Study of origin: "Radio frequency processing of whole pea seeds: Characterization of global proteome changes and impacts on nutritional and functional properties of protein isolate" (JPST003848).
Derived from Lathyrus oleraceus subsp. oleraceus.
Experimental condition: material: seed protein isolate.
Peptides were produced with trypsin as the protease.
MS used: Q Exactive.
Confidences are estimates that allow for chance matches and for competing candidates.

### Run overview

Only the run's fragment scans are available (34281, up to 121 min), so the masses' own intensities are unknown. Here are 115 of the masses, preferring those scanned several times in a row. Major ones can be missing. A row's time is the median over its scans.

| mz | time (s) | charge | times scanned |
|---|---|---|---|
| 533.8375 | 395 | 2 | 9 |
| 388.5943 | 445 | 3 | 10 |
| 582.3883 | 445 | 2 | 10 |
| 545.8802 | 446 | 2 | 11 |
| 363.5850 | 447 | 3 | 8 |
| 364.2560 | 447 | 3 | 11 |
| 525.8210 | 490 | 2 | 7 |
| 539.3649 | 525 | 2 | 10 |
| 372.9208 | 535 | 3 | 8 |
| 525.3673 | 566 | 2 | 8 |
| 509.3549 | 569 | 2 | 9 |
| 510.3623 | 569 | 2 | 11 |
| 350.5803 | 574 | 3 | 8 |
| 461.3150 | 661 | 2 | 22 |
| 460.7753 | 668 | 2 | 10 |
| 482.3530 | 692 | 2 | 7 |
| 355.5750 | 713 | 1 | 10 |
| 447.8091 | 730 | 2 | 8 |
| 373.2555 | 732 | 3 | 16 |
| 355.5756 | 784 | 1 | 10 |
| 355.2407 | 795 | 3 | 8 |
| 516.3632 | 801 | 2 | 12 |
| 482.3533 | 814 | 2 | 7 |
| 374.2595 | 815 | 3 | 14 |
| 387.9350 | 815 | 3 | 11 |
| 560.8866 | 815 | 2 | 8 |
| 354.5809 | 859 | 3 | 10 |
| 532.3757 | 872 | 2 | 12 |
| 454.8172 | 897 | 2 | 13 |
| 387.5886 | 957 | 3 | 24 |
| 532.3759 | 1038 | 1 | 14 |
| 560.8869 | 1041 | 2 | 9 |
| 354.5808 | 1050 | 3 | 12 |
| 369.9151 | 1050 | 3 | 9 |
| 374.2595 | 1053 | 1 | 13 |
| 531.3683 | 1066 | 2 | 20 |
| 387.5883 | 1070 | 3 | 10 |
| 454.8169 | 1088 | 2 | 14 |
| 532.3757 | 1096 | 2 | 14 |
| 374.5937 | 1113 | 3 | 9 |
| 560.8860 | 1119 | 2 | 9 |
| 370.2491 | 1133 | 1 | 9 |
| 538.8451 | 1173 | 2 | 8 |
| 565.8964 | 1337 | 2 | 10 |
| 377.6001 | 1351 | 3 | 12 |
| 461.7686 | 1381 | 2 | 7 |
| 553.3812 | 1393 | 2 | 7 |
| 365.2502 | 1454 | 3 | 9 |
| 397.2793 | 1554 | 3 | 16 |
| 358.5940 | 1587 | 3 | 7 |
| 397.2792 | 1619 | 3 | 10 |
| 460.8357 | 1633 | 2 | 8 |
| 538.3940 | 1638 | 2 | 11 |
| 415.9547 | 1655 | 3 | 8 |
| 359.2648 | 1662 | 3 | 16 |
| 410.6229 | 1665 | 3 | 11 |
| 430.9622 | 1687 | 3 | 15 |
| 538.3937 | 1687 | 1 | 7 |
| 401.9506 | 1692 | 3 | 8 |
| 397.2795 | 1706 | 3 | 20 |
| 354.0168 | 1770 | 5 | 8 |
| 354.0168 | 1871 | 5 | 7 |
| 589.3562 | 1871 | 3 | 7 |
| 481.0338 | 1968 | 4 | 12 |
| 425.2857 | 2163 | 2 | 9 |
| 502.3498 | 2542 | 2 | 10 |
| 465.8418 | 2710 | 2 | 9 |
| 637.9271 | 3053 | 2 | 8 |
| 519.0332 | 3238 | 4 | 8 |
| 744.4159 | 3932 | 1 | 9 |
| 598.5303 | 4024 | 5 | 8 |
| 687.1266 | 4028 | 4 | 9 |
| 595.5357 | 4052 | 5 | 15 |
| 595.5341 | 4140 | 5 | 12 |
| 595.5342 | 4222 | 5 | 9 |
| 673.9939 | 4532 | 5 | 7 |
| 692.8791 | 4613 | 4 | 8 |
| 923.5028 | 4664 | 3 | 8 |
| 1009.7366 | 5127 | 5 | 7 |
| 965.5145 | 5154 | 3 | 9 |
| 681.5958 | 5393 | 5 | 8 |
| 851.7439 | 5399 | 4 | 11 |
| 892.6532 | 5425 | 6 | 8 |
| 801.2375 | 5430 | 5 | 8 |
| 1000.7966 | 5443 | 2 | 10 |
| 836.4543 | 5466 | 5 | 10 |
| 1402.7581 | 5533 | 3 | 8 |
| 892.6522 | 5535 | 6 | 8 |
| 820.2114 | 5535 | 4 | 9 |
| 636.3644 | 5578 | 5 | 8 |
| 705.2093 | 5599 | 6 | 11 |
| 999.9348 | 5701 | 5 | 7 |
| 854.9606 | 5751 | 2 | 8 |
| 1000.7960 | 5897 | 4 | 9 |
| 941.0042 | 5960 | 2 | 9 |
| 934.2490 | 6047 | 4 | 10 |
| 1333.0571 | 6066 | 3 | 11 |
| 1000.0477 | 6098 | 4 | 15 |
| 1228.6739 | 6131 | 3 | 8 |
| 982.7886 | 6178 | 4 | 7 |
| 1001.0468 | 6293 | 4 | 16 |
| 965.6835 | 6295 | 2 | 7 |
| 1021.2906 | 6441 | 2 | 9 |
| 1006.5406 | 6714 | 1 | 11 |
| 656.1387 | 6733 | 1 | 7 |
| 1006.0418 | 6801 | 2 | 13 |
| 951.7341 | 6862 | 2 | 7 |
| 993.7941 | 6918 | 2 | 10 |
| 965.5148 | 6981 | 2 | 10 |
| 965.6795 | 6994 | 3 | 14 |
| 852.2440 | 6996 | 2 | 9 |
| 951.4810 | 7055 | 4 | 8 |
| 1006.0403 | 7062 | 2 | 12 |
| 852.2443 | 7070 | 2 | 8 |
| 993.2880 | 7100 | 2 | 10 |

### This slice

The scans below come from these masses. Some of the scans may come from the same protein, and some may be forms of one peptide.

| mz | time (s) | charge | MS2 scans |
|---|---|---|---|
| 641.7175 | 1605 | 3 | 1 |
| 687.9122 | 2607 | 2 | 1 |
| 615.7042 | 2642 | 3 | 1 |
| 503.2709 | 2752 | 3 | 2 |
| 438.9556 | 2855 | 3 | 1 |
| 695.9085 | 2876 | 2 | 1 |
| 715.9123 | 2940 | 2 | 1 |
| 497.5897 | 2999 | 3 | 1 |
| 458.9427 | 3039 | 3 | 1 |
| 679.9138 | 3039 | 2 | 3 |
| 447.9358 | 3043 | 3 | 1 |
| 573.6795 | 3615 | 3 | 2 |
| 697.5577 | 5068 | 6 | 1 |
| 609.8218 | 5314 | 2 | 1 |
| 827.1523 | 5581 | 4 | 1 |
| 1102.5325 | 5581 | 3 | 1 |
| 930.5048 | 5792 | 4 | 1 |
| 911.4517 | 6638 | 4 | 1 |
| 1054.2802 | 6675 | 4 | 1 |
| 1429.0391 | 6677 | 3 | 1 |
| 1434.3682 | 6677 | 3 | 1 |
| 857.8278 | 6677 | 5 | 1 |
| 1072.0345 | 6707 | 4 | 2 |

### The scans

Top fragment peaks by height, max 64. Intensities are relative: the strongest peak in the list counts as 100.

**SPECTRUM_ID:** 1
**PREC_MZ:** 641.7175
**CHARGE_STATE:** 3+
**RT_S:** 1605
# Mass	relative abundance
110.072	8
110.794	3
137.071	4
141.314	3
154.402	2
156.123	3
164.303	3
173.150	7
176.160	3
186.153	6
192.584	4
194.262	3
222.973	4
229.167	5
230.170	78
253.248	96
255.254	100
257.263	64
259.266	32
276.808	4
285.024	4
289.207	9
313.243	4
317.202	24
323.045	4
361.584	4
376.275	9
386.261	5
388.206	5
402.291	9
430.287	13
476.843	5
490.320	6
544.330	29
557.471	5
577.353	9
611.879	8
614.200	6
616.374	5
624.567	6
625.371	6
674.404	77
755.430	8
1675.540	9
Candidates, best first:
1. (tmt)-SINPNHK(tmt)PSNK(tmt) - confident
Protein: NADPH-dependent aldehyde reductase 1 (KIW84_040221, A0A9D4X4R2)
Peak labels:
230.170 → cleaved tag
674.404 → y4
544.330 → b3
317.202 → b1
430.287 → b2
402.291 → a2
289.207 → a1
577.353 → y3
376.275 → y1
110.072 → Imm-H
755.430 → b5
490.320 → y2
625.371 → b7++
616.374 → b7-H2O++

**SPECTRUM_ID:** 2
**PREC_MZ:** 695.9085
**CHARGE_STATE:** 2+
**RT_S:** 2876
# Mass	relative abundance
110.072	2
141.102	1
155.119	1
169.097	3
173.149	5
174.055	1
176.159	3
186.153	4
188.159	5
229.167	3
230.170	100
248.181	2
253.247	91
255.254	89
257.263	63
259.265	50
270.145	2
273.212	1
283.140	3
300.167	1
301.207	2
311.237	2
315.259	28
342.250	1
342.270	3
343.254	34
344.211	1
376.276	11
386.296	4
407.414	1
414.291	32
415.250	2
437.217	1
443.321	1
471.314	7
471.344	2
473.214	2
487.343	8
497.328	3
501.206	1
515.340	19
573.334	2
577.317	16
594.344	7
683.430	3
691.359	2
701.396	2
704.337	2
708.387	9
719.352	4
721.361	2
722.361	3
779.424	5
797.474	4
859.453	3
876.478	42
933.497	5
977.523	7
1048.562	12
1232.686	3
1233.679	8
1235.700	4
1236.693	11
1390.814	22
Candidates, best first:
1. (tmt)-IATPANW(diox)K(tmt) - probable
Protein: thioredoxin-dependent peroxiredoxin (KIW84_072235, A0A9D4ZWX1)
Peak labels:
230.170 → cleaved tag
876.478 → y5
343.254 → b1
414.291 → b2
315.259 → a1
1390.814 → parent
515.340 → b3
577.317 → y2-NH3
1048.562 → y7
376.276 → y1
708.387 → y3
487.343 → a3
977.523 → y6
594.344 → y2
779.424 → y4
797.474 → b6
386.296 → a2
283.140 → int(PAN)
497.328 → b3-H2O
683.430 → b5
859.453 → y5-NH3
691.359 → y3-NH3
270.145 → int(ATP)
501.206 → int(PANW(diox))

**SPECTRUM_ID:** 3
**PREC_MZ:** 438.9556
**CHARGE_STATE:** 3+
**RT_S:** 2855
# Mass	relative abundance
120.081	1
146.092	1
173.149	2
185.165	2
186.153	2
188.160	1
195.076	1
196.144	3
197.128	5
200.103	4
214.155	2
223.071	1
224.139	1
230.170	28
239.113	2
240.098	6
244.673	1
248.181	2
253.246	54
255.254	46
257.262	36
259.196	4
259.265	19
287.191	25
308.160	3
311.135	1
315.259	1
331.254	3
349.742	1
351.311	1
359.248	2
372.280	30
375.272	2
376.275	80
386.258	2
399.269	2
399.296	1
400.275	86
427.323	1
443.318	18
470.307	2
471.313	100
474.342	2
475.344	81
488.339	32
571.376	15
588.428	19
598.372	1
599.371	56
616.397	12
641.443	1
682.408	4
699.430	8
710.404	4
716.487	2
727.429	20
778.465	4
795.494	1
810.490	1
Candidates, best first:
1. (tmt)-GLAQQLVK(tmt) - confident
Protein: NADPH-dependent aldehyde reductase 1 (KIW84_040221, A0A9D4X4R2)
Peak labels:
471.313 → b3
400.275 → b2
475.344 → y2
376.275 → y1
599.371 → b4
372.280 → a2
230.170 → cleaved tag
287.191 → b1
727.429 → b5
588.428 → y3
443.318 → a3
571.376 → a4
699.430 → a5
710.404 → b5-NH3
200.103 → int(AQ)
259.196 → a1
716.487 → y4
359.248 → y1-NH3

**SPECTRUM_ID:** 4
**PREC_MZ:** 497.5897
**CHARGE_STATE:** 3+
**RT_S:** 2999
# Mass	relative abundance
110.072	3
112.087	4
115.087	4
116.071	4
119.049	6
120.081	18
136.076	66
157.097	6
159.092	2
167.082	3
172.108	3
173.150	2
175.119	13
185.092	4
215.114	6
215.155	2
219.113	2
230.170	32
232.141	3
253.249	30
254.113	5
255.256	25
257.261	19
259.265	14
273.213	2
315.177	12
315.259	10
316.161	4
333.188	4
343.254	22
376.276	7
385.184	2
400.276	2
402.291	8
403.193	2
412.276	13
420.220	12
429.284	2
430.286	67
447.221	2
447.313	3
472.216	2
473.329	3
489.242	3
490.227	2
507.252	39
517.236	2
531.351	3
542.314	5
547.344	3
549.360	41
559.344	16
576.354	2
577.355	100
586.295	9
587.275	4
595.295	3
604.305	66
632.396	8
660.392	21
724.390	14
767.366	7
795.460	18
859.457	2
Candidates, best first:
1. (tmt)-LSFM(ox)YPSSTGR - confident
Protein: thioredoxin-dependent peroxiredoxin (KIW84_072235, A0A9D4ZWX1)
Peak labels:
577.355 → b3
430.286 → b2
136.076 → Imm-Y
604.305 → y6
549.360 → a3
507.252 → y5
230.170 → cleaved tag
343.254 → b1
660.392 → b4-CH4SO
120.081 → Imm-F
559.344 → b3-H2O
724.390 → b4
175.119 → y1
412.276 → b2-H2O
420.220 → y4
315.177 → y3-H2O
315.259 → a1
586.295 → y6-H2O
402.291 → a2
767.366 → y7
157.097 → int(PS-CO)
215.114 → y2-NH3
185.092 → int(PS)
587.275 → y6-NH3
333.188 → y3
316.161 → y3-NH3
112.087 → Imm-R-NH3
232.141 → y2
167.082 → int(PS-H2O)
489.242 → y5-H2O
490.227 → y5-NH3
403.193 → y4-NH3

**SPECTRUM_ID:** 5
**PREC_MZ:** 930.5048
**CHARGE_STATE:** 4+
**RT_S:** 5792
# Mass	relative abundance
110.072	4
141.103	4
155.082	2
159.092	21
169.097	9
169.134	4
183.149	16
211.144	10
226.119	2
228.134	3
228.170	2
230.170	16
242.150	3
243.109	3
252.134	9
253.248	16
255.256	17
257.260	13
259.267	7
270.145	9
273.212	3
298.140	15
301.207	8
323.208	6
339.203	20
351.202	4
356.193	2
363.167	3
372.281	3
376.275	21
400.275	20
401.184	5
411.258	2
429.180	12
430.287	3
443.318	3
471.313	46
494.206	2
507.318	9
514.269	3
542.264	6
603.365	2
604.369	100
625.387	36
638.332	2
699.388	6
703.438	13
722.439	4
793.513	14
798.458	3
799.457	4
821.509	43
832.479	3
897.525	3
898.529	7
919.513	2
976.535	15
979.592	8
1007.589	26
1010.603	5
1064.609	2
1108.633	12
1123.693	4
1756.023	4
Candidates, best first:
1. (tmt)-AVAPGPVWTPIQPATMPAEMIQNLGSEVPMK(tmt) - confident
Protein: NADPH-dependent aldehyde reductase 1 (KIW84_040221, A0A9D4X4R2)
Peak labels:
604.369 → y3
471.313 → b3
821.509 → b7
625.387 → b5
1007.589 → b8
376.275 → y1
159.092 → Imm-W
339.203 → int(PIQ)
400.275 → b2
183.149 → int(PI-CO)
230.170 → cleaved tag
298.140 → int(PAE)
976.535 → y7
793.513 → a7
703.438 → y4
429.180 → int(MPAE)
1108.633 → b9
211.144 → int(PI)
270.145 → int(PAT)
169.097 → int(AP)
507.318 → y2
252.134 → int(PGP)
301.207 → b1
979.592 → a8
542.264 → int(PAEMI)
401.184 → int(PATM)
351.202 → int(PGPV)
141.103 → int(AP-CO)
722.439 → b6
273.212 → a1
242.150 → int(IQ)
228.134 → int(NL)
243.109 → int(QN)
372.281 → a2
443.318 → a3
832.479 → y5
356.193 → int(IQN)
638.332 → int(PGPVWT)
155.082 → int(PG)
226.119 → int(QP)
919.513 → y6

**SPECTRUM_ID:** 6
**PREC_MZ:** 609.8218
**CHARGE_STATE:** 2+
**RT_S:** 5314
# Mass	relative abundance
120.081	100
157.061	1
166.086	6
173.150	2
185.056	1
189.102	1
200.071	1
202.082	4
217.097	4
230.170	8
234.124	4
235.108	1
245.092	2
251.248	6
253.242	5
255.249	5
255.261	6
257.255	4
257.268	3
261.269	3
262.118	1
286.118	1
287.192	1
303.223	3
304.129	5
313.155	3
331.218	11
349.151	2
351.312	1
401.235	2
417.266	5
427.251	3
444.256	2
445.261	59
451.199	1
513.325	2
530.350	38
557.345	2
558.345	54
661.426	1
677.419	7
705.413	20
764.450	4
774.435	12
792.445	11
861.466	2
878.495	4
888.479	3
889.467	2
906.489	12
Candidates, best first:
1. (tmt)-TNIFSNFF - confident
Protein: NADPH-dependent aldehyde reductase 1 (KIW84_040221, A0A9D4X4R2)
Peak labels:
120.081 → Imm-F
445.261 → b2
558.345 → b3
530.350 → a3
705.413 → b4
906.489 → b6
774.435 → b5-H2O
792.445 → b5
331.218 → b1
230.170 → cleaved tag
677.419 → a4
166.086 → y1
417.266 → a2
878.495 → a6
764.450 → a5
202.082 → int(SN)
217.097 → int(FS-H2O)
234.124 → int(NF-CO)
313.155 → y2
427.251 → b2-H2O
888.479 → b6-H2O
303.223 → a1
349.151 → int(FSN)
889.467 → b6-NH3
235.108 → int(FS)
262.118 → int(NF)

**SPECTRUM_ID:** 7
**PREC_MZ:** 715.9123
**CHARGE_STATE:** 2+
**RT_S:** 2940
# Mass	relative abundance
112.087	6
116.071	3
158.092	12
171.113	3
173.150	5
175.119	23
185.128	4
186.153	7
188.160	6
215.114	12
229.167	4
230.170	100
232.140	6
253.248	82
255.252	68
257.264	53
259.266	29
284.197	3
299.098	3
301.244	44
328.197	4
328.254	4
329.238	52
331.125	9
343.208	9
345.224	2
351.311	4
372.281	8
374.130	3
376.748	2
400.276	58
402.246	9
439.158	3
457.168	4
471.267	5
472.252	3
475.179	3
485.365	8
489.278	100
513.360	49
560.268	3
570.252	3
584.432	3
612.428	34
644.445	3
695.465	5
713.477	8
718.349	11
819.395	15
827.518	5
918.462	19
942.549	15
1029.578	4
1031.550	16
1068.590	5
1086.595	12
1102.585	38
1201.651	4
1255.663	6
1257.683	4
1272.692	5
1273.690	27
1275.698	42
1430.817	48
Candidates, best first:
1. (tmt)-VALVTGGDSGIGR - confident
Protein: NADPH-dependent aldehyde reductase 1 (KIW84_040221, A0A9D4X4R2)
Peak labels:
489.278 → y5
230.170 → cleaved tag
400.276 → b2
329.238 → b1
513.360 → b3
1430.817 → parent
301.244 → a1
1102.585 → y12
612.428 → b4
175.119 → y1
918.462 → y10
1031.550 → y11
942.549 → b8
819.395 → y9
215.114 → y2-NH3
1086.595 → b10
158.092 → y1-NH3
718.349 → y8
402.246 → y4
331.125 → int(TGGD)
485.365 → a3
372.281 → a2
713.477 → b5
232.140 → y2
112.087 → Imm-R-NH3
695.465 → b5-H2O
471.267 → y5-H2O
1068.590 → b10-H2O
827.518 → b7
1029.578 → b9
185.128 → int(AL)
328.197 → y3-NH3
472.252 → y5-NH3
584.432 → a4
171.113 → int(GI)
284.197 → int(ALV)
345.224 → y3

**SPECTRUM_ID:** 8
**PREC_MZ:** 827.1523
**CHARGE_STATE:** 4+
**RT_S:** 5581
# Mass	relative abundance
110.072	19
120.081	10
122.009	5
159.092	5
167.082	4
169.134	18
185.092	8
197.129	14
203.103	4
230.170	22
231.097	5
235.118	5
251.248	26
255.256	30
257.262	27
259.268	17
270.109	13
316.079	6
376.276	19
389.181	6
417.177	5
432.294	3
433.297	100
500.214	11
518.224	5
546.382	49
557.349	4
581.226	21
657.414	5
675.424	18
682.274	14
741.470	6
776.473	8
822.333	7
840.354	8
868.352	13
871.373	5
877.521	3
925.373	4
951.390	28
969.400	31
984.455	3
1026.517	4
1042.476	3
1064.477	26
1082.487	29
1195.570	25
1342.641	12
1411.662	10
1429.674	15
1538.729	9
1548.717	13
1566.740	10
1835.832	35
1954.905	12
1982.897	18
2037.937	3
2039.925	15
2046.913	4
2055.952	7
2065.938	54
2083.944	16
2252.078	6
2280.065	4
Candidates, best first:
1. [+229.1629]-C[+45.9877]SDTWTILFSHPGDFTPVC[+45.9877]TTELGK[+229.1629] - probable
Protein: thioredoxin-dependent peroxiredoxin (KIW84_072235, A0A9D4ZWX1)
Peak labels:
433.297 → y2
2065.938 → b16-H2O
546.382 → y3
1835.832 → b14
969.400 → b6
1082.487 → b7
951.390 → b6-H2O
1064.477 → b7-H2O
1195.570 → b8
230.170 → cleaved tag
581.226 → b3
376.276 → y1
110.072 → Imm-H
1982.897 → b15
169.134 → int(PV-CO)
675.424 → y4
2083.944 → b16
1429.674 → b10
197.129 → int(PV)
682.274 → b4
868.352 → b5
1548.717 → b11-H2O
270.109 → int(PGD)
1342.641 → b9
1954.905 → a15
1566.740 → b11
1411.662 → b10-H2O
120.081 → Imm-F
1538.729 → a11
840.354 → a5
776.473 → y5
185.092 → int(TT-H2O)
2055.952 → a16
389.181 → int(TWT)
2252.078 → a18
518.224 → int(PGDFT)
235.118 → int(HP)
417.177 → int(PGDF)
159.092 → Imm-W
231.097 → int(TE)
657.414 → y4-H2O
2280.065 → b18
203.103 → int(TT)
1026.517 → y7
877.521 → y6
1042.476 → b16++

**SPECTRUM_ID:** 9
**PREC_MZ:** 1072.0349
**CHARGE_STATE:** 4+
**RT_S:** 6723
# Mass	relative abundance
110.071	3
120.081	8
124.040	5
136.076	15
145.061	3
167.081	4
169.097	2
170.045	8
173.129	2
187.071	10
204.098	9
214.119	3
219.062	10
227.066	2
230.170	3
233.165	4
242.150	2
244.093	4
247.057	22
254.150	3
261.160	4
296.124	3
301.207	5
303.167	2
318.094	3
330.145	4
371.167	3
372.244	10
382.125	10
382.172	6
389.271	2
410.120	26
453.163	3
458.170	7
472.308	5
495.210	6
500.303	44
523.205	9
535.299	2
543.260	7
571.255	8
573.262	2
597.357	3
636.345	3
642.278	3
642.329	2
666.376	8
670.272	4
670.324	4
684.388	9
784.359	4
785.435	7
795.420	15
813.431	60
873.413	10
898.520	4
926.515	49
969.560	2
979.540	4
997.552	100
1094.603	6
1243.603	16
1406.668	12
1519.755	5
Candidates, best first:
1. [+229.1629]-AAQPSEIAPC[+45.9877]YLFLASLQDSSYFTGQVLHPNGGMIVNA - probable
Protein: NADPH-dependent aldehyde reductase 1 (KIW84_040221, A0A9D4X4R2)
Peak labels:
997.552 → b8
813.431 → b6
926.515 → b7
500.303 → b3
410.120 → int(PC[+45.9877]Y)
247.057 → int(PC[+45.9877])
1243.603 → b10
136.076 → Imm-Y
795.420 → b6-H2O
1406.668 → b11
372.244 → b2
187.071 → y2-NH3
219.062 → int(PC[+45.9877]-CO)
204.098 → y2
684.388 → b5
523.205 → int(PC[+45.9877]YL)
120.081 → Imm-F
666.376 → b5-H2O
785.435 → a6
1094.603 → b9
1519.755 → b12
472.308 → a3
301.207 → b1
261.160 → int(LF)
233.165 → int(LF-CO)
898.520 → a7
244.093 → int(QD)
979.540 → b8-H2O
670.272 → int(PC[+45.9877]YLF)
214.119 → int(VN)
110.071 → Imm-H
597.357 → b4
453.163 → int(DSSY)
230.170 → cleaved tag
318.094 → int(APC[+45.9877])
242.150 → int(LQ)
969.560 → a8
169.097 → int(AP)
303.167 → y3

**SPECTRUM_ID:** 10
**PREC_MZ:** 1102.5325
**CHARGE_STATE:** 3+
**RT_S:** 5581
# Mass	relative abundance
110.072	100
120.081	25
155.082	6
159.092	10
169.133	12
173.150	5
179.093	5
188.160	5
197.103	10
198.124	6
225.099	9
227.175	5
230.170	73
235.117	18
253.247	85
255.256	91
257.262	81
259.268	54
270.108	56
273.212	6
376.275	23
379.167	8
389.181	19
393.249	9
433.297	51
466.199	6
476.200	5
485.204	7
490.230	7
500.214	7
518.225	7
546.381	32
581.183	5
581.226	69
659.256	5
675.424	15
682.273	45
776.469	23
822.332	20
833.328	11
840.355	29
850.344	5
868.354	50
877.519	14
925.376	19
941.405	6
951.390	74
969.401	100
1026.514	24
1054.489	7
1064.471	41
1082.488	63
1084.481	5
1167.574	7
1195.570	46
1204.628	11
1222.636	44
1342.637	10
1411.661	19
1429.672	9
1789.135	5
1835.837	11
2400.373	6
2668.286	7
The same neutral mass as scan 8, at another charge and at about the same time. The peaks in common include that scan's b14, y1, y2, y3, y4, y5, y6 and y7.
Candidates, best first:
1. [+229.1629]-C[+45.9877]SDTWTILFSHPGDFTPVC[+45.9877]TTELGK[+229.1629] - probable
Protein: thioredoxin-dependent peroxiredoxin (KIW84_072235, A0A9D4ZWX1)
Peak labels:
969.401 → b6
110.072 → Imm-H
951.390 → b6-H2O
230.170 → cleaved tag
581.226 → b3
1082.488 → b7
270.108 → int(PGD)
433.297 → y2
868.354 → b5
1195.570 → b8
682.273 → b4
1222.636 → y9
1064.471 → b7-H2O
546.381 → y3
840.355 → a5
120.081 → Imm-F
1026.514 → y7
376.275 → y1
776.469 → y5
389.181 → int(TWT)
1411.661 → b10-H2O
235.117 → int(HP)
675.424 → y4
877.519 → y6
1204.628 → y9-H2O
1835.837 → b14
159.092 → Imm-W
197.103 → int(SH-CO)
1342.637 → b9
225.099 → int(SH)
1429.672 → b10
379.167 → b1
518.225 → int(PGDFT)
1167.574 → a8
1054.489 → a7
155.082 → int(PG)
941.405 → a6
466.199 → b2
850.344 → b5-H2O
227.175 → int(IL)

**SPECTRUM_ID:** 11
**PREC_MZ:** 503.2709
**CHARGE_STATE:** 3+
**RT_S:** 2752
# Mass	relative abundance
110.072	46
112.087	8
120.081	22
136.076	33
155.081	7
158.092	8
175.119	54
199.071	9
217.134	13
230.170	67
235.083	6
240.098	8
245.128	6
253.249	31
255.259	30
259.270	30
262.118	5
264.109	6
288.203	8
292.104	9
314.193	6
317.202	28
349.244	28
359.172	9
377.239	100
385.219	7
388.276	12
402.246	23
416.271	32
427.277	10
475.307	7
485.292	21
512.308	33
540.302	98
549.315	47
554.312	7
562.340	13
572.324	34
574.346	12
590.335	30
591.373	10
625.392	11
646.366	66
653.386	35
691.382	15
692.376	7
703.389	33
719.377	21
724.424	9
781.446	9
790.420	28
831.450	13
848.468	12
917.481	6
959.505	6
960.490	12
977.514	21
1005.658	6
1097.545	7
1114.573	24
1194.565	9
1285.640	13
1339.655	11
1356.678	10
Candidates, best first:
1. (tmt)-SVSSQSGPFNLR - likely
Peak labels:
230.170 → cleaved tag
646.366 → y5
175.119 → y1
549.315 → y4
572.324 → b4-H2O
703.389 → y6
416.271 → b2
590.335 → b4
317.202 → b1
790.420 → y7
402.246 → y3
120.081 → Imm-F
485.292 → b3-H2O
562.340 → a4
388.276 → a2
359.172 → int(PFN)
112.087 → Imm-R-NH3
288.203 → y2
158.092 → y1-NH3
475.307 → a3
385.219 → y3-NH3
959.505 → b8

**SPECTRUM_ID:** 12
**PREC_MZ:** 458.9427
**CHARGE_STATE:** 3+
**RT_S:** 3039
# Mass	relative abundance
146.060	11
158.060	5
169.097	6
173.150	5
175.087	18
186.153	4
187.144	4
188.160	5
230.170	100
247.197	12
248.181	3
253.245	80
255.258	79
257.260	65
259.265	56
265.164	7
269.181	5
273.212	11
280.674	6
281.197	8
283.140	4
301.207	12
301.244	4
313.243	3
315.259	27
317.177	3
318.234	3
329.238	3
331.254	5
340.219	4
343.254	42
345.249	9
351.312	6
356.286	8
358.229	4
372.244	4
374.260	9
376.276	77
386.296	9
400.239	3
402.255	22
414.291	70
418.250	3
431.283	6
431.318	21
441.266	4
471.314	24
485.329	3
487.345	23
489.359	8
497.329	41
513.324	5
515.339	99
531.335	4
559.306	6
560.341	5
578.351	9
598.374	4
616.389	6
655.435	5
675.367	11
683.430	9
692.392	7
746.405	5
Relative to scan 2, the neutral mass is about 16.00 Da lighter. The peaks in common include scan 2's b1, b2, b3, b5 and y1. Shifted by that mass: scan 2's y2 to 578.351, y3 to 692.392.
Candidates, best first:
1. (tmt)-IATPANW(ox)K(tmt) - probable
Protein: thioredoxin-dependent peroxiredoxin (KIW84_072235, A0A9D4ZWX1)
Peak labels:
230.170 → cleaved tag
515.339 → b3
376.276 → y1
414.291 → b2
343.254 → b1
497.329 → b3-H2O
315.259 → a1
487.345 → a3
675.367 → y3-NH3
578.351 → y2
386.296 → a2
683.430 → b5
692.392 → y3
655.435 → a5
746.405 → y4-NH3
560.341 → y2-H2O
283.140 → int(PAN)

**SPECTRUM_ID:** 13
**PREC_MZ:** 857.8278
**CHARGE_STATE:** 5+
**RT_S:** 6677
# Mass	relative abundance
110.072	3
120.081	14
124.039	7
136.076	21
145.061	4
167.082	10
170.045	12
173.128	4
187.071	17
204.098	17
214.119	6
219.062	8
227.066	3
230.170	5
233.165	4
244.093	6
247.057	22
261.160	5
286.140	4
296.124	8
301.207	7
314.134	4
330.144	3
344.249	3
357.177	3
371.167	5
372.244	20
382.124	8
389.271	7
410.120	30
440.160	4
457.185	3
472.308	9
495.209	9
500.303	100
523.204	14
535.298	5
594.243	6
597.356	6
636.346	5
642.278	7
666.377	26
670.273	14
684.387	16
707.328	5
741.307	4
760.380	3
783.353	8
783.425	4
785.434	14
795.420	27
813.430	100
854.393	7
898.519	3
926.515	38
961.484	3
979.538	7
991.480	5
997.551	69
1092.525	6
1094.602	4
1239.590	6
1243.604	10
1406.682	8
The same neutral mass as scan 9, in a different charge state. Recurring here: scan 9's b4, b5, b6, b7, b8, b9, b10 and y2.
Candidates, best first:
1. [+229.1629]-AAQPSEIAPC[+45.9877]YLFLASLQDSSYFTGQVLHPNGGMIVNA - probable
Protein: NADPH-dependent aldehyde reductase 1 (KIW84_040221, A0A9D4X4R2)
Peak labels:
500.303 → b3
813.430 → b6
997.551 → b8
926.515 → b7
410.120 → int(PC[+45.9877]Y)
795.420 → b6-H2O
666.377 → b5-H2O
247.057 → int(PC[+45.9877])
136.076 → Imm-Y
372.244 → b2
187.071 → y2-NH3
204.098 → y2
684.387 → b5
670.273 → int(PC[+45.9877]YLF)
120.081 → Imm-F
785.434 → a6
523.204 → int(PC[+45.9877]YL)
1243.604 → b10
472.308 → a3
219.062 → int(PC[+45.9877]-CO)
296.124 → int(PSE-H2O)
783.353 → int(PC[+45.9877]YLFL)
979.538 → b8-H2O
301.207 → b1
597.356 → b4
214.119 → int(VN)
244.093 → int(QD)
261.160 → int(LF)
230.170 → cleaved tag
1094.602 → b9
286.140 → y3-NH3
233.165 → int(LF-CO)
314.134 → int(PSE)
110.072 → Imm-H
344.249 → a2
898.519 → a7
357.177 → int(LQD)
457.185 → int(PNGGM)

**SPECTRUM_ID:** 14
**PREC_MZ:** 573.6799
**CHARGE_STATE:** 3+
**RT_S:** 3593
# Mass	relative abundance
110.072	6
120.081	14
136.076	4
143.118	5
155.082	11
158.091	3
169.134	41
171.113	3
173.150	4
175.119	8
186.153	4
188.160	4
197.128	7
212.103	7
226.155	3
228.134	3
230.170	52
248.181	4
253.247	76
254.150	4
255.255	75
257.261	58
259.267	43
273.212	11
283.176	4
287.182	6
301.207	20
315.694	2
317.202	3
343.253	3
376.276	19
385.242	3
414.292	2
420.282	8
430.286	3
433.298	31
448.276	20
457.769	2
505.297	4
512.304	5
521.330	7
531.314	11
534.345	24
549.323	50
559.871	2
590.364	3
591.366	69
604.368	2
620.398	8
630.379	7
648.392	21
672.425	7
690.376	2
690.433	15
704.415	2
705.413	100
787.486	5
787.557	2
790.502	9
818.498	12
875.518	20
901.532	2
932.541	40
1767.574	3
Candidates, best first:
1. (tmt)-AFTVGIGGPVGTGK(tmt) - confident
Protein: Urease accessory protein G (KIW84_072301, A0A9D4ZX84)
Peak labels:
705.413 → b5
591.366 → y4
230.170 → cleaved tag
549.323 → b3
169.134 → int(PV-CO)
932.541 → b8
433.298 → y2
534.345 → y3
648.392 → b4
301.207 → b1
875.518 → b7
448.276 → b2
376.276 → y1
690.433 → y5
120.081 → Imm-F
818.498 → b6
531.314 → b3-H2O
155.082 → int(GP)
273.212 → a1
790.502 → a6
620.398 → a4
420.282 → a2
630.379 → b4-H2O
521.330 → a3
672.425 → y5-H2O
212.103 → int(GGP)
197.128 → int(PV)
287.182 → y4-H2O++
787.486 → y6
143.118 → int(GI-CO)
254.150 → int(GPV)
228.134 → int(GIG)
385.242 → y6-H2O++
171.113 → int(GI)
901.532 → y8

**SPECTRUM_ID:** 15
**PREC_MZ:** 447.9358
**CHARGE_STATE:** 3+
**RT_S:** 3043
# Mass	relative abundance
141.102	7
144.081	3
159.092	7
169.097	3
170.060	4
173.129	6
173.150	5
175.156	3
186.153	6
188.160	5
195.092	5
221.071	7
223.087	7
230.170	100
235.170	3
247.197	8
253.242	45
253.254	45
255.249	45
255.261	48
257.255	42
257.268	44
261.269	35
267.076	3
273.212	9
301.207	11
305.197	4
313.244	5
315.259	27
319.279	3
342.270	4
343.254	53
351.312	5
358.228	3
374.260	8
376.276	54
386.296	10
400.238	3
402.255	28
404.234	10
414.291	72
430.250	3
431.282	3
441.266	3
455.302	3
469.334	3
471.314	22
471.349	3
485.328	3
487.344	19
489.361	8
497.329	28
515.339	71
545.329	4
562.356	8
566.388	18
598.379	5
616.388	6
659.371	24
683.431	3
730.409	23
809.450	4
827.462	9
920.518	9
Relative to scan 12, this peptide measures about 33.02 Da lighter. Shared peaks include that scan's b1, b2, b3, b5 and y1. Moved by the same mass: that scan's y3 to 659.371.
Candidates, best first:
1. (tmt)-IATPAN(-nh3)WK(tmt) - probable
Protein: thioredoxin-dependent peroxiredoxin (KIW84_072235, A0A9D4ZWX1)
Peak labels:
230.170 → cleaved tag
414.291 → b2
515.339 → b3
376.276 → y1
343.254 → b1
497.329 → b3-H2O
315.259 → a1
659.371 → y3
730.409 → y4
487.344 → a3
386.296 → a2
827.462 → y5
562.356 → y2
159.092 → Imm-W
545.329 → y2-NH3
683.431 → b5

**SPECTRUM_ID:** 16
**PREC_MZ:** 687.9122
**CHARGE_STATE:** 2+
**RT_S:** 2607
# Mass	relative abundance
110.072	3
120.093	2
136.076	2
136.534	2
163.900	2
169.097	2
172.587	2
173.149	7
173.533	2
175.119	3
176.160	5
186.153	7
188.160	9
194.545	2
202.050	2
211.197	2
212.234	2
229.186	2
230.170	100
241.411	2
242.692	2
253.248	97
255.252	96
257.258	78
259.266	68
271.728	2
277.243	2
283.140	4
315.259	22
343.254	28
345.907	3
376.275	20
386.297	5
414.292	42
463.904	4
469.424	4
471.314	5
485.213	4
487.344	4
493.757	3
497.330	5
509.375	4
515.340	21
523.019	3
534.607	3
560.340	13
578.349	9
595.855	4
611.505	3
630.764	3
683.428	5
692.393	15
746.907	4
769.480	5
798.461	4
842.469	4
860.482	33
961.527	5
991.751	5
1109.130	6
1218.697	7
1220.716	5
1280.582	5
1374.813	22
The same neutral mass as scan 12, in a different charge state, but 7 min earlier. Shared peaks include scan 12's b1, b2, b3, b5, y1, y2 and y3.
Candidates, best first:
1. (tmt)-IATPANW(ox)K(tmt) - probable
Protein: thioredoxin-dependent peroxiredoxin (KIW84_072235, A0A9D4ZWX1)
Peak labels:
230.170 → cleaved tag
414.292 → b2
860.482 → y5
343.254 → b1
1374.813 → parent
315.259 → a1
515.340 → b3
376.275 → y1
692.393 → y3
560.340 → y2-H2O
578.349 → y2
961.527 → y6
497.330 → b3-H2O
386.297 → a2
683.428 → b5
485.213 → int(PANW(ox))
283.140 → int(PAN)
487.344 → a3

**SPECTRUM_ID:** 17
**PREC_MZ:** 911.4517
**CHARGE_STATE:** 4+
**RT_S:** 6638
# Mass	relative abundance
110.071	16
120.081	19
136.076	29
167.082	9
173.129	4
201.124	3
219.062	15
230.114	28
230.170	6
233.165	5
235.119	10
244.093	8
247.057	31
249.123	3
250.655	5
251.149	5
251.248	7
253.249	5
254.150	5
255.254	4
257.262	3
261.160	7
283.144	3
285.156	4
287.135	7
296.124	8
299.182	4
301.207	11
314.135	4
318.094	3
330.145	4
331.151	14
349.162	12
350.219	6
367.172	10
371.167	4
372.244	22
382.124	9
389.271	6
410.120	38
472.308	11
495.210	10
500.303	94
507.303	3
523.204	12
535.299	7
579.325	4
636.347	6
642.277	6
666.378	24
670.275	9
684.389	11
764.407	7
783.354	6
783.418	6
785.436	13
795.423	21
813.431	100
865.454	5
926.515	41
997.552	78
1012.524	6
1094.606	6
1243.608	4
Relative to scan 13, this peptide measures about 642.32 Da lighter. Shared peaks include scan 13's b2, b3, b5, b6, b7, b8, b9 and b10.
Candidates, best first:
1. [+229.1629]-AAQPSEIAPC[+45.9877]YLFLASLQDSSYFTGQVLHPN - probable
Protein: NADPH-dependent aldehyde reductase 1 (KIW84_040221, A0A9D4X4R2)
Peak labels:
813.431 → b6
500.303 → b3
997.552 → b8
926.515 → b7
410.120 → int(PC[+45.9877]Y)
247.057 → int(PC[+45.9877])
136.076 → Imm-Y
230.114 → y2
666.378 → b5-H2O
372.244 → b2
795.423 → b6-H2O
120.081 → Imm-F
110.071 → Imm-H
219.062 → int(PC[+45.9877]-CO)
785.436 → a6
523.204 → int(PC[+45.9877]YL)
349.162 → y3-H2O
472.308 → a3
684.389 → b5
301.207 → b1
235.119 → int(HP)
367.172 → y3
670.275 → int(PC[+45.9877]YLF)
296.124 → int(PSE-H2O)
244.093 → int(QD)
764.407 → y7
261.160 → int(LF)
287.135 → int(TGQ)
1012.524 → y9
230.170 → cleaved tag
350.219 → int(VLH)
1094.606 → b9
783.354 → int(PC[+45.9877]YLFL)
251.149 → int(LH)
865.454 → y8
233.165 → int(LF-CO)
173.129 → int(SL-CO)
314.135 → int(PSE)
579.325 → y5
1243.608 → b10
285.156 → int(GQV)
249.123 → int(FT)
201.124 → int(SL)
318.094 → int(APC[+45.9877])

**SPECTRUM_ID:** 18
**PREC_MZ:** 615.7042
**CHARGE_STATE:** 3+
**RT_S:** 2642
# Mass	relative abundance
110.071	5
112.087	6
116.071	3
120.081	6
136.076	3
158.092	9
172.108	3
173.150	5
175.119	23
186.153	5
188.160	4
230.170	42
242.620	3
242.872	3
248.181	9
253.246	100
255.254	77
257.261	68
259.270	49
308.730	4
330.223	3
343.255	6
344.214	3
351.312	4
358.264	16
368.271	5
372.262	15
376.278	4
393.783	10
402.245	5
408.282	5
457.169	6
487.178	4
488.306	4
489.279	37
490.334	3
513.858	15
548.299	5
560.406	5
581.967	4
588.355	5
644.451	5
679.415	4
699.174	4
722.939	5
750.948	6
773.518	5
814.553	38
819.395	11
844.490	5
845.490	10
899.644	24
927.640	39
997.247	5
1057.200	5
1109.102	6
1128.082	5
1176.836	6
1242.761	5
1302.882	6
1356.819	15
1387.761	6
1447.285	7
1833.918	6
Against scan 7, this peptide measures about 414.28 Da heavier. The peaks in common include that scan's y1, y4, y5 and y9. Moved by the same mass: scan 7's b2 to 814.553 (b4 here), b3 to 927.640 (b5 here), b8 to 1356.819 (b10 here).
Candidates, best first:
1. (tmt)-GK(tmt)VALVTGGDSGIGR - confident
Protein: NADPH-dependent aldehyde reductase 1 (KIW84_040221, A0A9D4X4R2)
Peak labels:
230.170 → cleaved tag
927.640 → b5
814.553 → b4
489.279 → y5
899.644 → a5
175.119 → y1
513.858 → b6++
1356.819 → b10
372.262 → b3++
819.395 → y9
158.092 → y1-NH3
112.087 → Imm-R-NH3
750.948 → b12++
402.245 → y4
644.451 → b2

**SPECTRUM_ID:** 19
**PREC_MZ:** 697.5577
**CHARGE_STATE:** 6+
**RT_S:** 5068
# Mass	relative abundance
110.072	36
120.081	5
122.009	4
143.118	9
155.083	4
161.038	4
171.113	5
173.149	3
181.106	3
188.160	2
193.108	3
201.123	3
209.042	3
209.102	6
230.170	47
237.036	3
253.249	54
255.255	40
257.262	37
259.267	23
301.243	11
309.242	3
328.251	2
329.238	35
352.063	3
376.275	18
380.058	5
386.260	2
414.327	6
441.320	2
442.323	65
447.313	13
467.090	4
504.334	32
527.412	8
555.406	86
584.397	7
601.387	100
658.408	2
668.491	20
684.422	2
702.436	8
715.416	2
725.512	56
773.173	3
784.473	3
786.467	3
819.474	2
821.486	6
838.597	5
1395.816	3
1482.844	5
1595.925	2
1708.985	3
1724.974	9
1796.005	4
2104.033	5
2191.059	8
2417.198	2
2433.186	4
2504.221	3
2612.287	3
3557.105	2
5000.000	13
Candidates, best first:
1. [+229.1629]-VLLLGLSC[+45.9877]DDLESHK[+229.1629]EWIK[+229.1629]DIEAHTPGAK[+229.1629] - probable
Protein: thioredoxin-dependent peroxiredoxin (KIW84_072235, A0A9D4ZWX1)
Peak labels:
601.387 → y4
555.406 → b3
442.323 → b2
725.512 → b5
230.170 → cleaved tag
110.072 → Imm-H
329.238 → b1
504.334 → y3
668.491 → b4
376.275 → y1
447.313 → y2
301.243 → a1
143.118 → int(LG-CO)
527.412 → a3
702.436 → y5
821.486 → y6-H2O
209.102 → int(AH)
414.327 → a2
171.113 → int(LG)
380.058 → int(C[+45.9877]DD)
838.597 → b6
467.090 → int(SC[+45.9877]DD)
155.083 → int(PG)
209.042 → int(SC[+45.9877]-CO)
201.123 → int(LS)
237.036 → int(SC[+45.9877])
786.467 → int(K[+229.1629]EWI)
352.063 → int(SC[+45.9877]D)
684.422 → y5-H2O
715.416 → int(K[+229.1629]DIE)

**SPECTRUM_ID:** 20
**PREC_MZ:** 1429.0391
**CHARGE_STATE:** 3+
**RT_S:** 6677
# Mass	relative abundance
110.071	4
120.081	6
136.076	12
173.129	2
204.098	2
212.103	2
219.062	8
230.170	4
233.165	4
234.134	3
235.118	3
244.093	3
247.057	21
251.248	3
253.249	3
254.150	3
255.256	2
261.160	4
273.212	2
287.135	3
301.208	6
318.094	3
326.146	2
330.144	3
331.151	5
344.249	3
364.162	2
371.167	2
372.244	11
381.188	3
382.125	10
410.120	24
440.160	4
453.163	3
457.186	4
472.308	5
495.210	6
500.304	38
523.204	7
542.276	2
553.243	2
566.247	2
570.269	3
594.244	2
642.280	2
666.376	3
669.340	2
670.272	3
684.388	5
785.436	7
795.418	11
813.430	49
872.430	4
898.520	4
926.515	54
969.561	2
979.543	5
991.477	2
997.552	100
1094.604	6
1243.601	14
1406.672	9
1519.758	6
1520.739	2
The same neutral mass as scan 13, in a different charge state and at about the same time. The peaks in common include scan 13's b3, b5, b6, b7, b8, b9, b10 and y2.
Candidates, best first:
1. [+229.1629]-AAQPSEIAPC[+45.9877]YLFLASLQDSSYFTGQVLHPNGGMIVNA - probable
Protein: NADPH-dependent aldehyde reductase 1 (KIW84_040221, A0A9D4X4R2)
Peak labels:
997.552 → b8
926.515 → b7
813.430 → b6
500.304 → b3
410.120 → int(PC[+45.9877]Y)
247.057 → int(PC[+45.9877])
1243.601 → b10
136.076 → Imm-Y
372.244 → b2
795.418 → b6-H2O
1406.672 → b11
219.062 → int(PC[+45.9877]-CO)
785.436 → a6
523.204 → int(PC[+45.9877]YL)
1094.604 → b9
120.081 → Imm-F
1519.758 → b12
301.208 → b1
472.308 → a3
979.543 → b8-H2O
684.388 → b5
261.160 → int(LF)
230.170 → cleaved tag
110.071 → Imm-H
898.520 → a7
872.430 → y9
233.165 → int(LF-CO)
457.186 → int(PNGGM)
666.376 → b5-H2O
670.272 → int(PC[+45.9877]YLF)
244.093 → int(QD)
453.163 → int(DSSY)
235.118 → int(HP)
318.094 → int(APC[+45.9877])
570.269 → int(PNGGMI)
287.135 → int(TGQ)
344.249 → a2
326.146 → int(PNGG)
204.098 → y2
969.561 → a8
212.103 → int(PN)
273.212 → a1

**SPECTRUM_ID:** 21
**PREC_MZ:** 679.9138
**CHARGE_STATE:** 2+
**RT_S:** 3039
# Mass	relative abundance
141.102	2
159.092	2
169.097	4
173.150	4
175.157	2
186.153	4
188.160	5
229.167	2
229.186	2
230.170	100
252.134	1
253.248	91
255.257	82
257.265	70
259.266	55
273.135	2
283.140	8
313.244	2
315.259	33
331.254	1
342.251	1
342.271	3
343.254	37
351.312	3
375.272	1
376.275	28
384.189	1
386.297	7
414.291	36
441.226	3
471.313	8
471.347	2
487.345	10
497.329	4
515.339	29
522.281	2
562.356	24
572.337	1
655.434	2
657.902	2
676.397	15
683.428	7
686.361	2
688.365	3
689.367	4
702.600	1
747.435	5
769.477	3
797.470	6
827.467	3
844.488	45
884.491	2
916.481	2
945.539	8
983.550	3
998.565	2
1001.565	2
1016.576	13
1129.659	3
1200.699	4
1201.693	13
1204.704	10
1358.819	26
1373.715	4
Against scan 12, this peptide measures about 15.99 Da lighter. Recurring here: scan 12's b1, b2, b3, b5 and y1. Shifted by that mass: scan 12's y2 to 562.356, y3 to 676.397.
Candidates, best first:
1. (tmt)-IATPANWK(tmt) - confident
Protein: thioredoxin-dependent peroxiredoxin (KIW84_072235, A0A9D4ZWX1)
Peak labels:
230.170 → cleaved tag
844.488 → y5
343.254 → b1
414.291 → b2
315.259 → a1
515.339 → b3
376.275 → y1
1358.819 → parent
562.356 → y2
676.397 → y3
1016.576 → y7
487.345 → a3
283.140 → int(PAN)
945.539 → y6
683.428 → b5
386.297 → a2
797.470 → b6
747.435 → y4
497.329 → b3-H2O
769.477 → a6
827.467 → y5-NH3
983.550 → b7
159.092 → Imm-W
655.434 → a5
998.565 → y7-H2O
384.189 → int(TPAN)

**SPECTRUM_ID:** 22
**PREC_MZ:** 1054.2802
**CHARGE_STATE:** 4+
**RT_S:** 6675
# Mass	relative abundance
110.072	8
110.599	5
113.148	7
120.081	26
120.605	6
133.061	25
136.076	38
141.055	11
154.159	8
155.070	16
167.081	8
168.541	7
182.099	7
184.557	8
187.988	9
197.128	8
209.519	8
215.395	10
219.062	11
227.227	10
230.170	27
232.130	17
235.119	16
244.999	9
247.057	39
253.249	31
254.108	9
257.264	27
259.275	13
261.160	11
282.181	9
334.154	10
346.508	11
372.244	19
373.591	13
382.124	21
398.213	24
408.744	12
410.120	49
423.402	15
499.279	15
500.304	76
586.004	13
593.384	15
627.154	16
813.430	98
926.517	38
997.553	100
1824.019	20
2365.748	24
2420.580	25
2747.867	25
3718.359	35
Relative to scan 20, this peptide measures about 71.00 Da lighter. The peaks in common include scan 20's b2, b3, b6, b7 and b8.
Candidates, best first:
1. [+229.1629]-AAQPSEIAPC[+45.9877]YLFLASLQDSSYFTGQVLHPNGGMIVN - possible
Protein: NADPH-dependent aldehyde reductase 1 (KIW84_040221, A0A9D4X4R2), if the peptide is right
Peak labels:
997.553 → b8
813.430 → b6
500.304 → b3
410.120 → int(PC[+45.9877]Y)
926.517 → b7
136.076 → Imm-Y
230.170 → cleaved tag
120.081 → Imm-F
133.061 → y1
372.244 → b2
232.130 → y2
282.181 → int(IAP)
110.072 → Imm-H

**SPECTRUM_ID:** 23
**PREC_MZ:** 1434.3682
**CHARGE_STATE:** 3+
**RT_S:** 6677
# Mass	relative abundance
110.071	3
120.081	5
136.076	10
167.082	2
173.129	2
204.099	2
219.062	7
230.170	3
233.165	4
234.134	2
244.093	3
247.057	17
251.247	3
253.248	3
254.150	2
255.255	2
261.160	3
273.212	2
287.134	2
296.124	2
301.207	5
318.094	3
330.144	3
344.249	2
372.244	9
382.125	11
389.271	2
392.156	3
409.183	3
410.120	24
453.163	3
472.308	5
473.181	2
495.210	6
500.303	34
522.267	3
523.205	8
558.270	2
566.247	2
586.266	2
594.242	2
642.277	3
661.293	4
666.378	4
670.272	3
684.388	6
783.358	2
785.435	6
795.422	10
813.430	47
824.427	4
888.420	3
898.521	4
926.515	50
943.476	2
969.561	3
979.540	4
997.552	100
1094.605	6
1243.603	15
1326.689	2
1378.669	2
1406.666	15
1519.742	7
Against scan 9, the neutral mass is about 15.97 Da heavier. Recurring here: that scan's b6, b7, b8, b9, b10, b11, b12 and y2.
Candidates, best first:
1. [+229.1629]-AAQPSEIAPC[+45.9877]YLFLASLQDSSYFTGQVLHPNGGM[+15.9949]IVNA - probable
Protein: NADPH-dependent aldehyde reductase 1 (KIW84_040221, A0A9D4X4R2)
Peak labels:
997.552 → b8
926.515 → b7
813.430 → b6
500.303 → b3
410.120 → int(PC[+45.9877]Y)
247.057 → int(PC[+45.9877])
1243.603 → b10
1406.666 → b11
136.076 → Imm-Y
795.422 → b6-H2O
372.244 → b2
523.205 → int(PC[+45.9877]YL)
1519.742 → b12
219.062 → int(PC[+45.9877]-CO)
1094.605 → b9
785.435 → a6
684.388 → b5
120.081 → Imm-F
301.207 → b1
472.308 → a3
898.521 → a7
666.378 → b5-H2O
979.540 → b8-H2O
824.427 → y9-CH4SO
233.165 → int(LF-CO)
670.272 → int(PC[+45.9877]YLF)
261.160 → int(LF)
969.561 → a8
244.093 → int(QD)
230.170 → cleaved tag
318.094 → int(APC[+45.9877])
453.163 → int(DSSY)
888.420 → y9
110.071 → Imm-H
1378.669 → a11
473.181 → int(PNGGM[+15.9949])
287.134 → int(TGQ)
344.249 → a2
586.266 → int(PNGGM[+15.9949]I)
783.358 → int(PC[+45.9877]YLFL)
273.212 → a1
204.099 → y2

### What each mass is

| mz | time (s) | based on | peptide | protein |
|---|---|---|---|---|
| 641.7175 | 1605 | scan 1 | (tmt)-SINPNHK(tmt)PSNK(tmt) | NADPH-dependent aldehyde reductase 1 (A0A9D4X4R2) |
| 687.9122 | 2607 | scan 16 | (tmt)-IATPANW(ox)K(tmt) | thioredoxin-dependent peroxiredoxin (A0A9D4ZWX1) |
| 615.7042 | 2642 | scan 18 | (tmt)-GK(tmt)VALVTGGDSGIGR | NADPH-dependent aldehyde reductase 1 (A0A9D4X4R2) |
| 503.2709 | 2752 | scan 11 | (tmt)-SVSSQSGPFNLR (uncertain) | - |
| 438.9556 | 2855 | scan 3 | (tmt)-GLAQQLVK(tmt) | NADPH-dependent aldehyde reductase 1 (A0A9D4X4R2) |
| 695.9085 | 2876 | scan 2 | (tmt)-IATPANW(diox)K(tmt) | thioredoxin-dependent peroxiredoxin (A0A9D4ZWX1) |
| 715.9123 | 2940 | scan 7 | (tmt)-VALVTGGDSGIGR | NADPH-dependent aldehyde reductase 1 (A0A9D4X4R2) |
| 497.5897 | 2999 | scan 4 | (tmt)-LSFM(ox)YPSSTGR | thioredoxin-dependent peroxiredoxin (A0A9D4ZWX1) |
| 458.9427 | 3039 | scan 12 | (tmt)-IATPANW(ox)K(tmt) | thioredoxin-dependent peroxiredoxin (A0A9D4ZWX1) |
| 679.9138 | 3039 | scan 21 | (tmt)-IATPANWK(tmt) | thioredoxin-dependent peroxiredoxin (A0A9D4ZWX1) |
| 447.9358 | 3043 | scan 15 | (tmt)-IATPAN(-nh3)WK(tmt) | thioredoxin-dependent peroxiredoxin (A0A9D4ZWX1) |
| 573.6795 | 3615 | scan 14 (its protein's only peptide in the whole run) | (tmt)-AFTVGIGGPVGTGK(tmt) | Urease accessory protein G (A0A9D4ZX84) (rests on one peptide) |
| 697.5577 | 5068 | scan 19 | [+229.1629]-VLLLGLSC[+45.9877]DDLESHK[+229.1629]EWIK[+229.1629]DIEAHTPGAK[+229.1629] | thioredoxin-dependent peroxiredoxin (A0A9D4ZWX1) |
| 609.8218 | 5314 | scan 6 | (tmt)-TNIFSNFF | NADPH-dependent aldehyde reductase 1 (A0A9D4X4R2) |
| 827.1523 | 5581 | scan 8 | [+229.1629]-C[+45.9877]SDTWTILFSHPGDFTPVC[+45.9877]TTELGK[+229.1629] | thioredoxin-dependent peroxiredoxin (A0A9D4ZWX1) |
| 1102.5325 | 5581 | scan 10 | [+229.1629]-C[+45.9877]SDTWTILFSHPGDFTPVC[+45.9877]TTELGK[+229.1629] | thioredoxin-dependent peroxiredoxin (A0A9D4ZWX1) |
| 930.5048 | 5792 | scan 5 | (tmt)-AVAPGPVWTPIQPATMPAEMIQNLGSEVPMK(tmt) | NADPH-dependent aldehyde reductase 1 (A0A9D4X4R2) |
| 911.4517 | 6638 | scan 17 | [+229.1629]-AAQPSEIAPC[+45.9877]YLFLASLQDSSYFTGQVLHPN | NADPH-dependent aldehyde reductase 1 (A0A9D4X4R2) |
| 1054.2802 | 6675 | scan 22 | [+229.1629]-AAQPSEIAPC[+45.9877]YLFLASLQDSSYFTGQVLHPNGGMIVN (uncertain) | NADPH-dependent aldehyde reductase 1 (A0A9D4X4R2), if the peptide is right |
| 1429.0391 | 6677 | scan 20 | [+229.1629]-AAQPSEIAPC[+45.9877]YLFLASLQDSSYFTGQVLHPNGGMIVNA | NADPH-dependent aldehyde reductase 1 (A0A9D4X4R2) |
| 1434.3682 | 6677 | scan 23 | [+229.1629]-AAQPSEIAPC[+45.9877]YLFLASLQDSSYFTGQVLHPNGGM[+15.9949]IVNA | NADPH-dependent aldehyde reductase 1 (A0A9D4X4R2) |
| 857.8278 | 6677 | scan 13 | [+229.1629]-AAQPSEIAPC[+45.9877]YLFLASLQDSSYFTGQVLHPNGGMIVNA | NADPH-dependent aldehyde reductase 1 (A0A9D4X4R2) |
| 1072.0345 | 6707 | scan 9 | [+229.1629]-AAQPSEIAPC[+45.9877]YLFLASLQDSSYFTGQVLHPNGGMIVNA | NADPH-dependent aldehyde reductase 1 (A0A9D4X4R2) |

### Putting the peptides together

- Scans 1, 3, 5, 6, 7, 9, 13, 17, 18, 20 and 23: 8 peptides of NADPH-dependent aldehyde reductase 1 (KIW84_040221, A0A9D4X4R2). These scans cover residues 29-39, 42-56, 157-164, 210-217, 224-254 and 256-293 of its 293 residues. Scan 22 may belong here too.
- Scans 2, 4, 8, 10, 12, 15, 16, 19 and 21: 4 peptides of thioredoxin-dependent peroxiredoxin (KIW84_072235, A0A9D4ZWX1). These scans cover residues 38-62, 75-103, 150-160 and 180-187 of its 228 residues.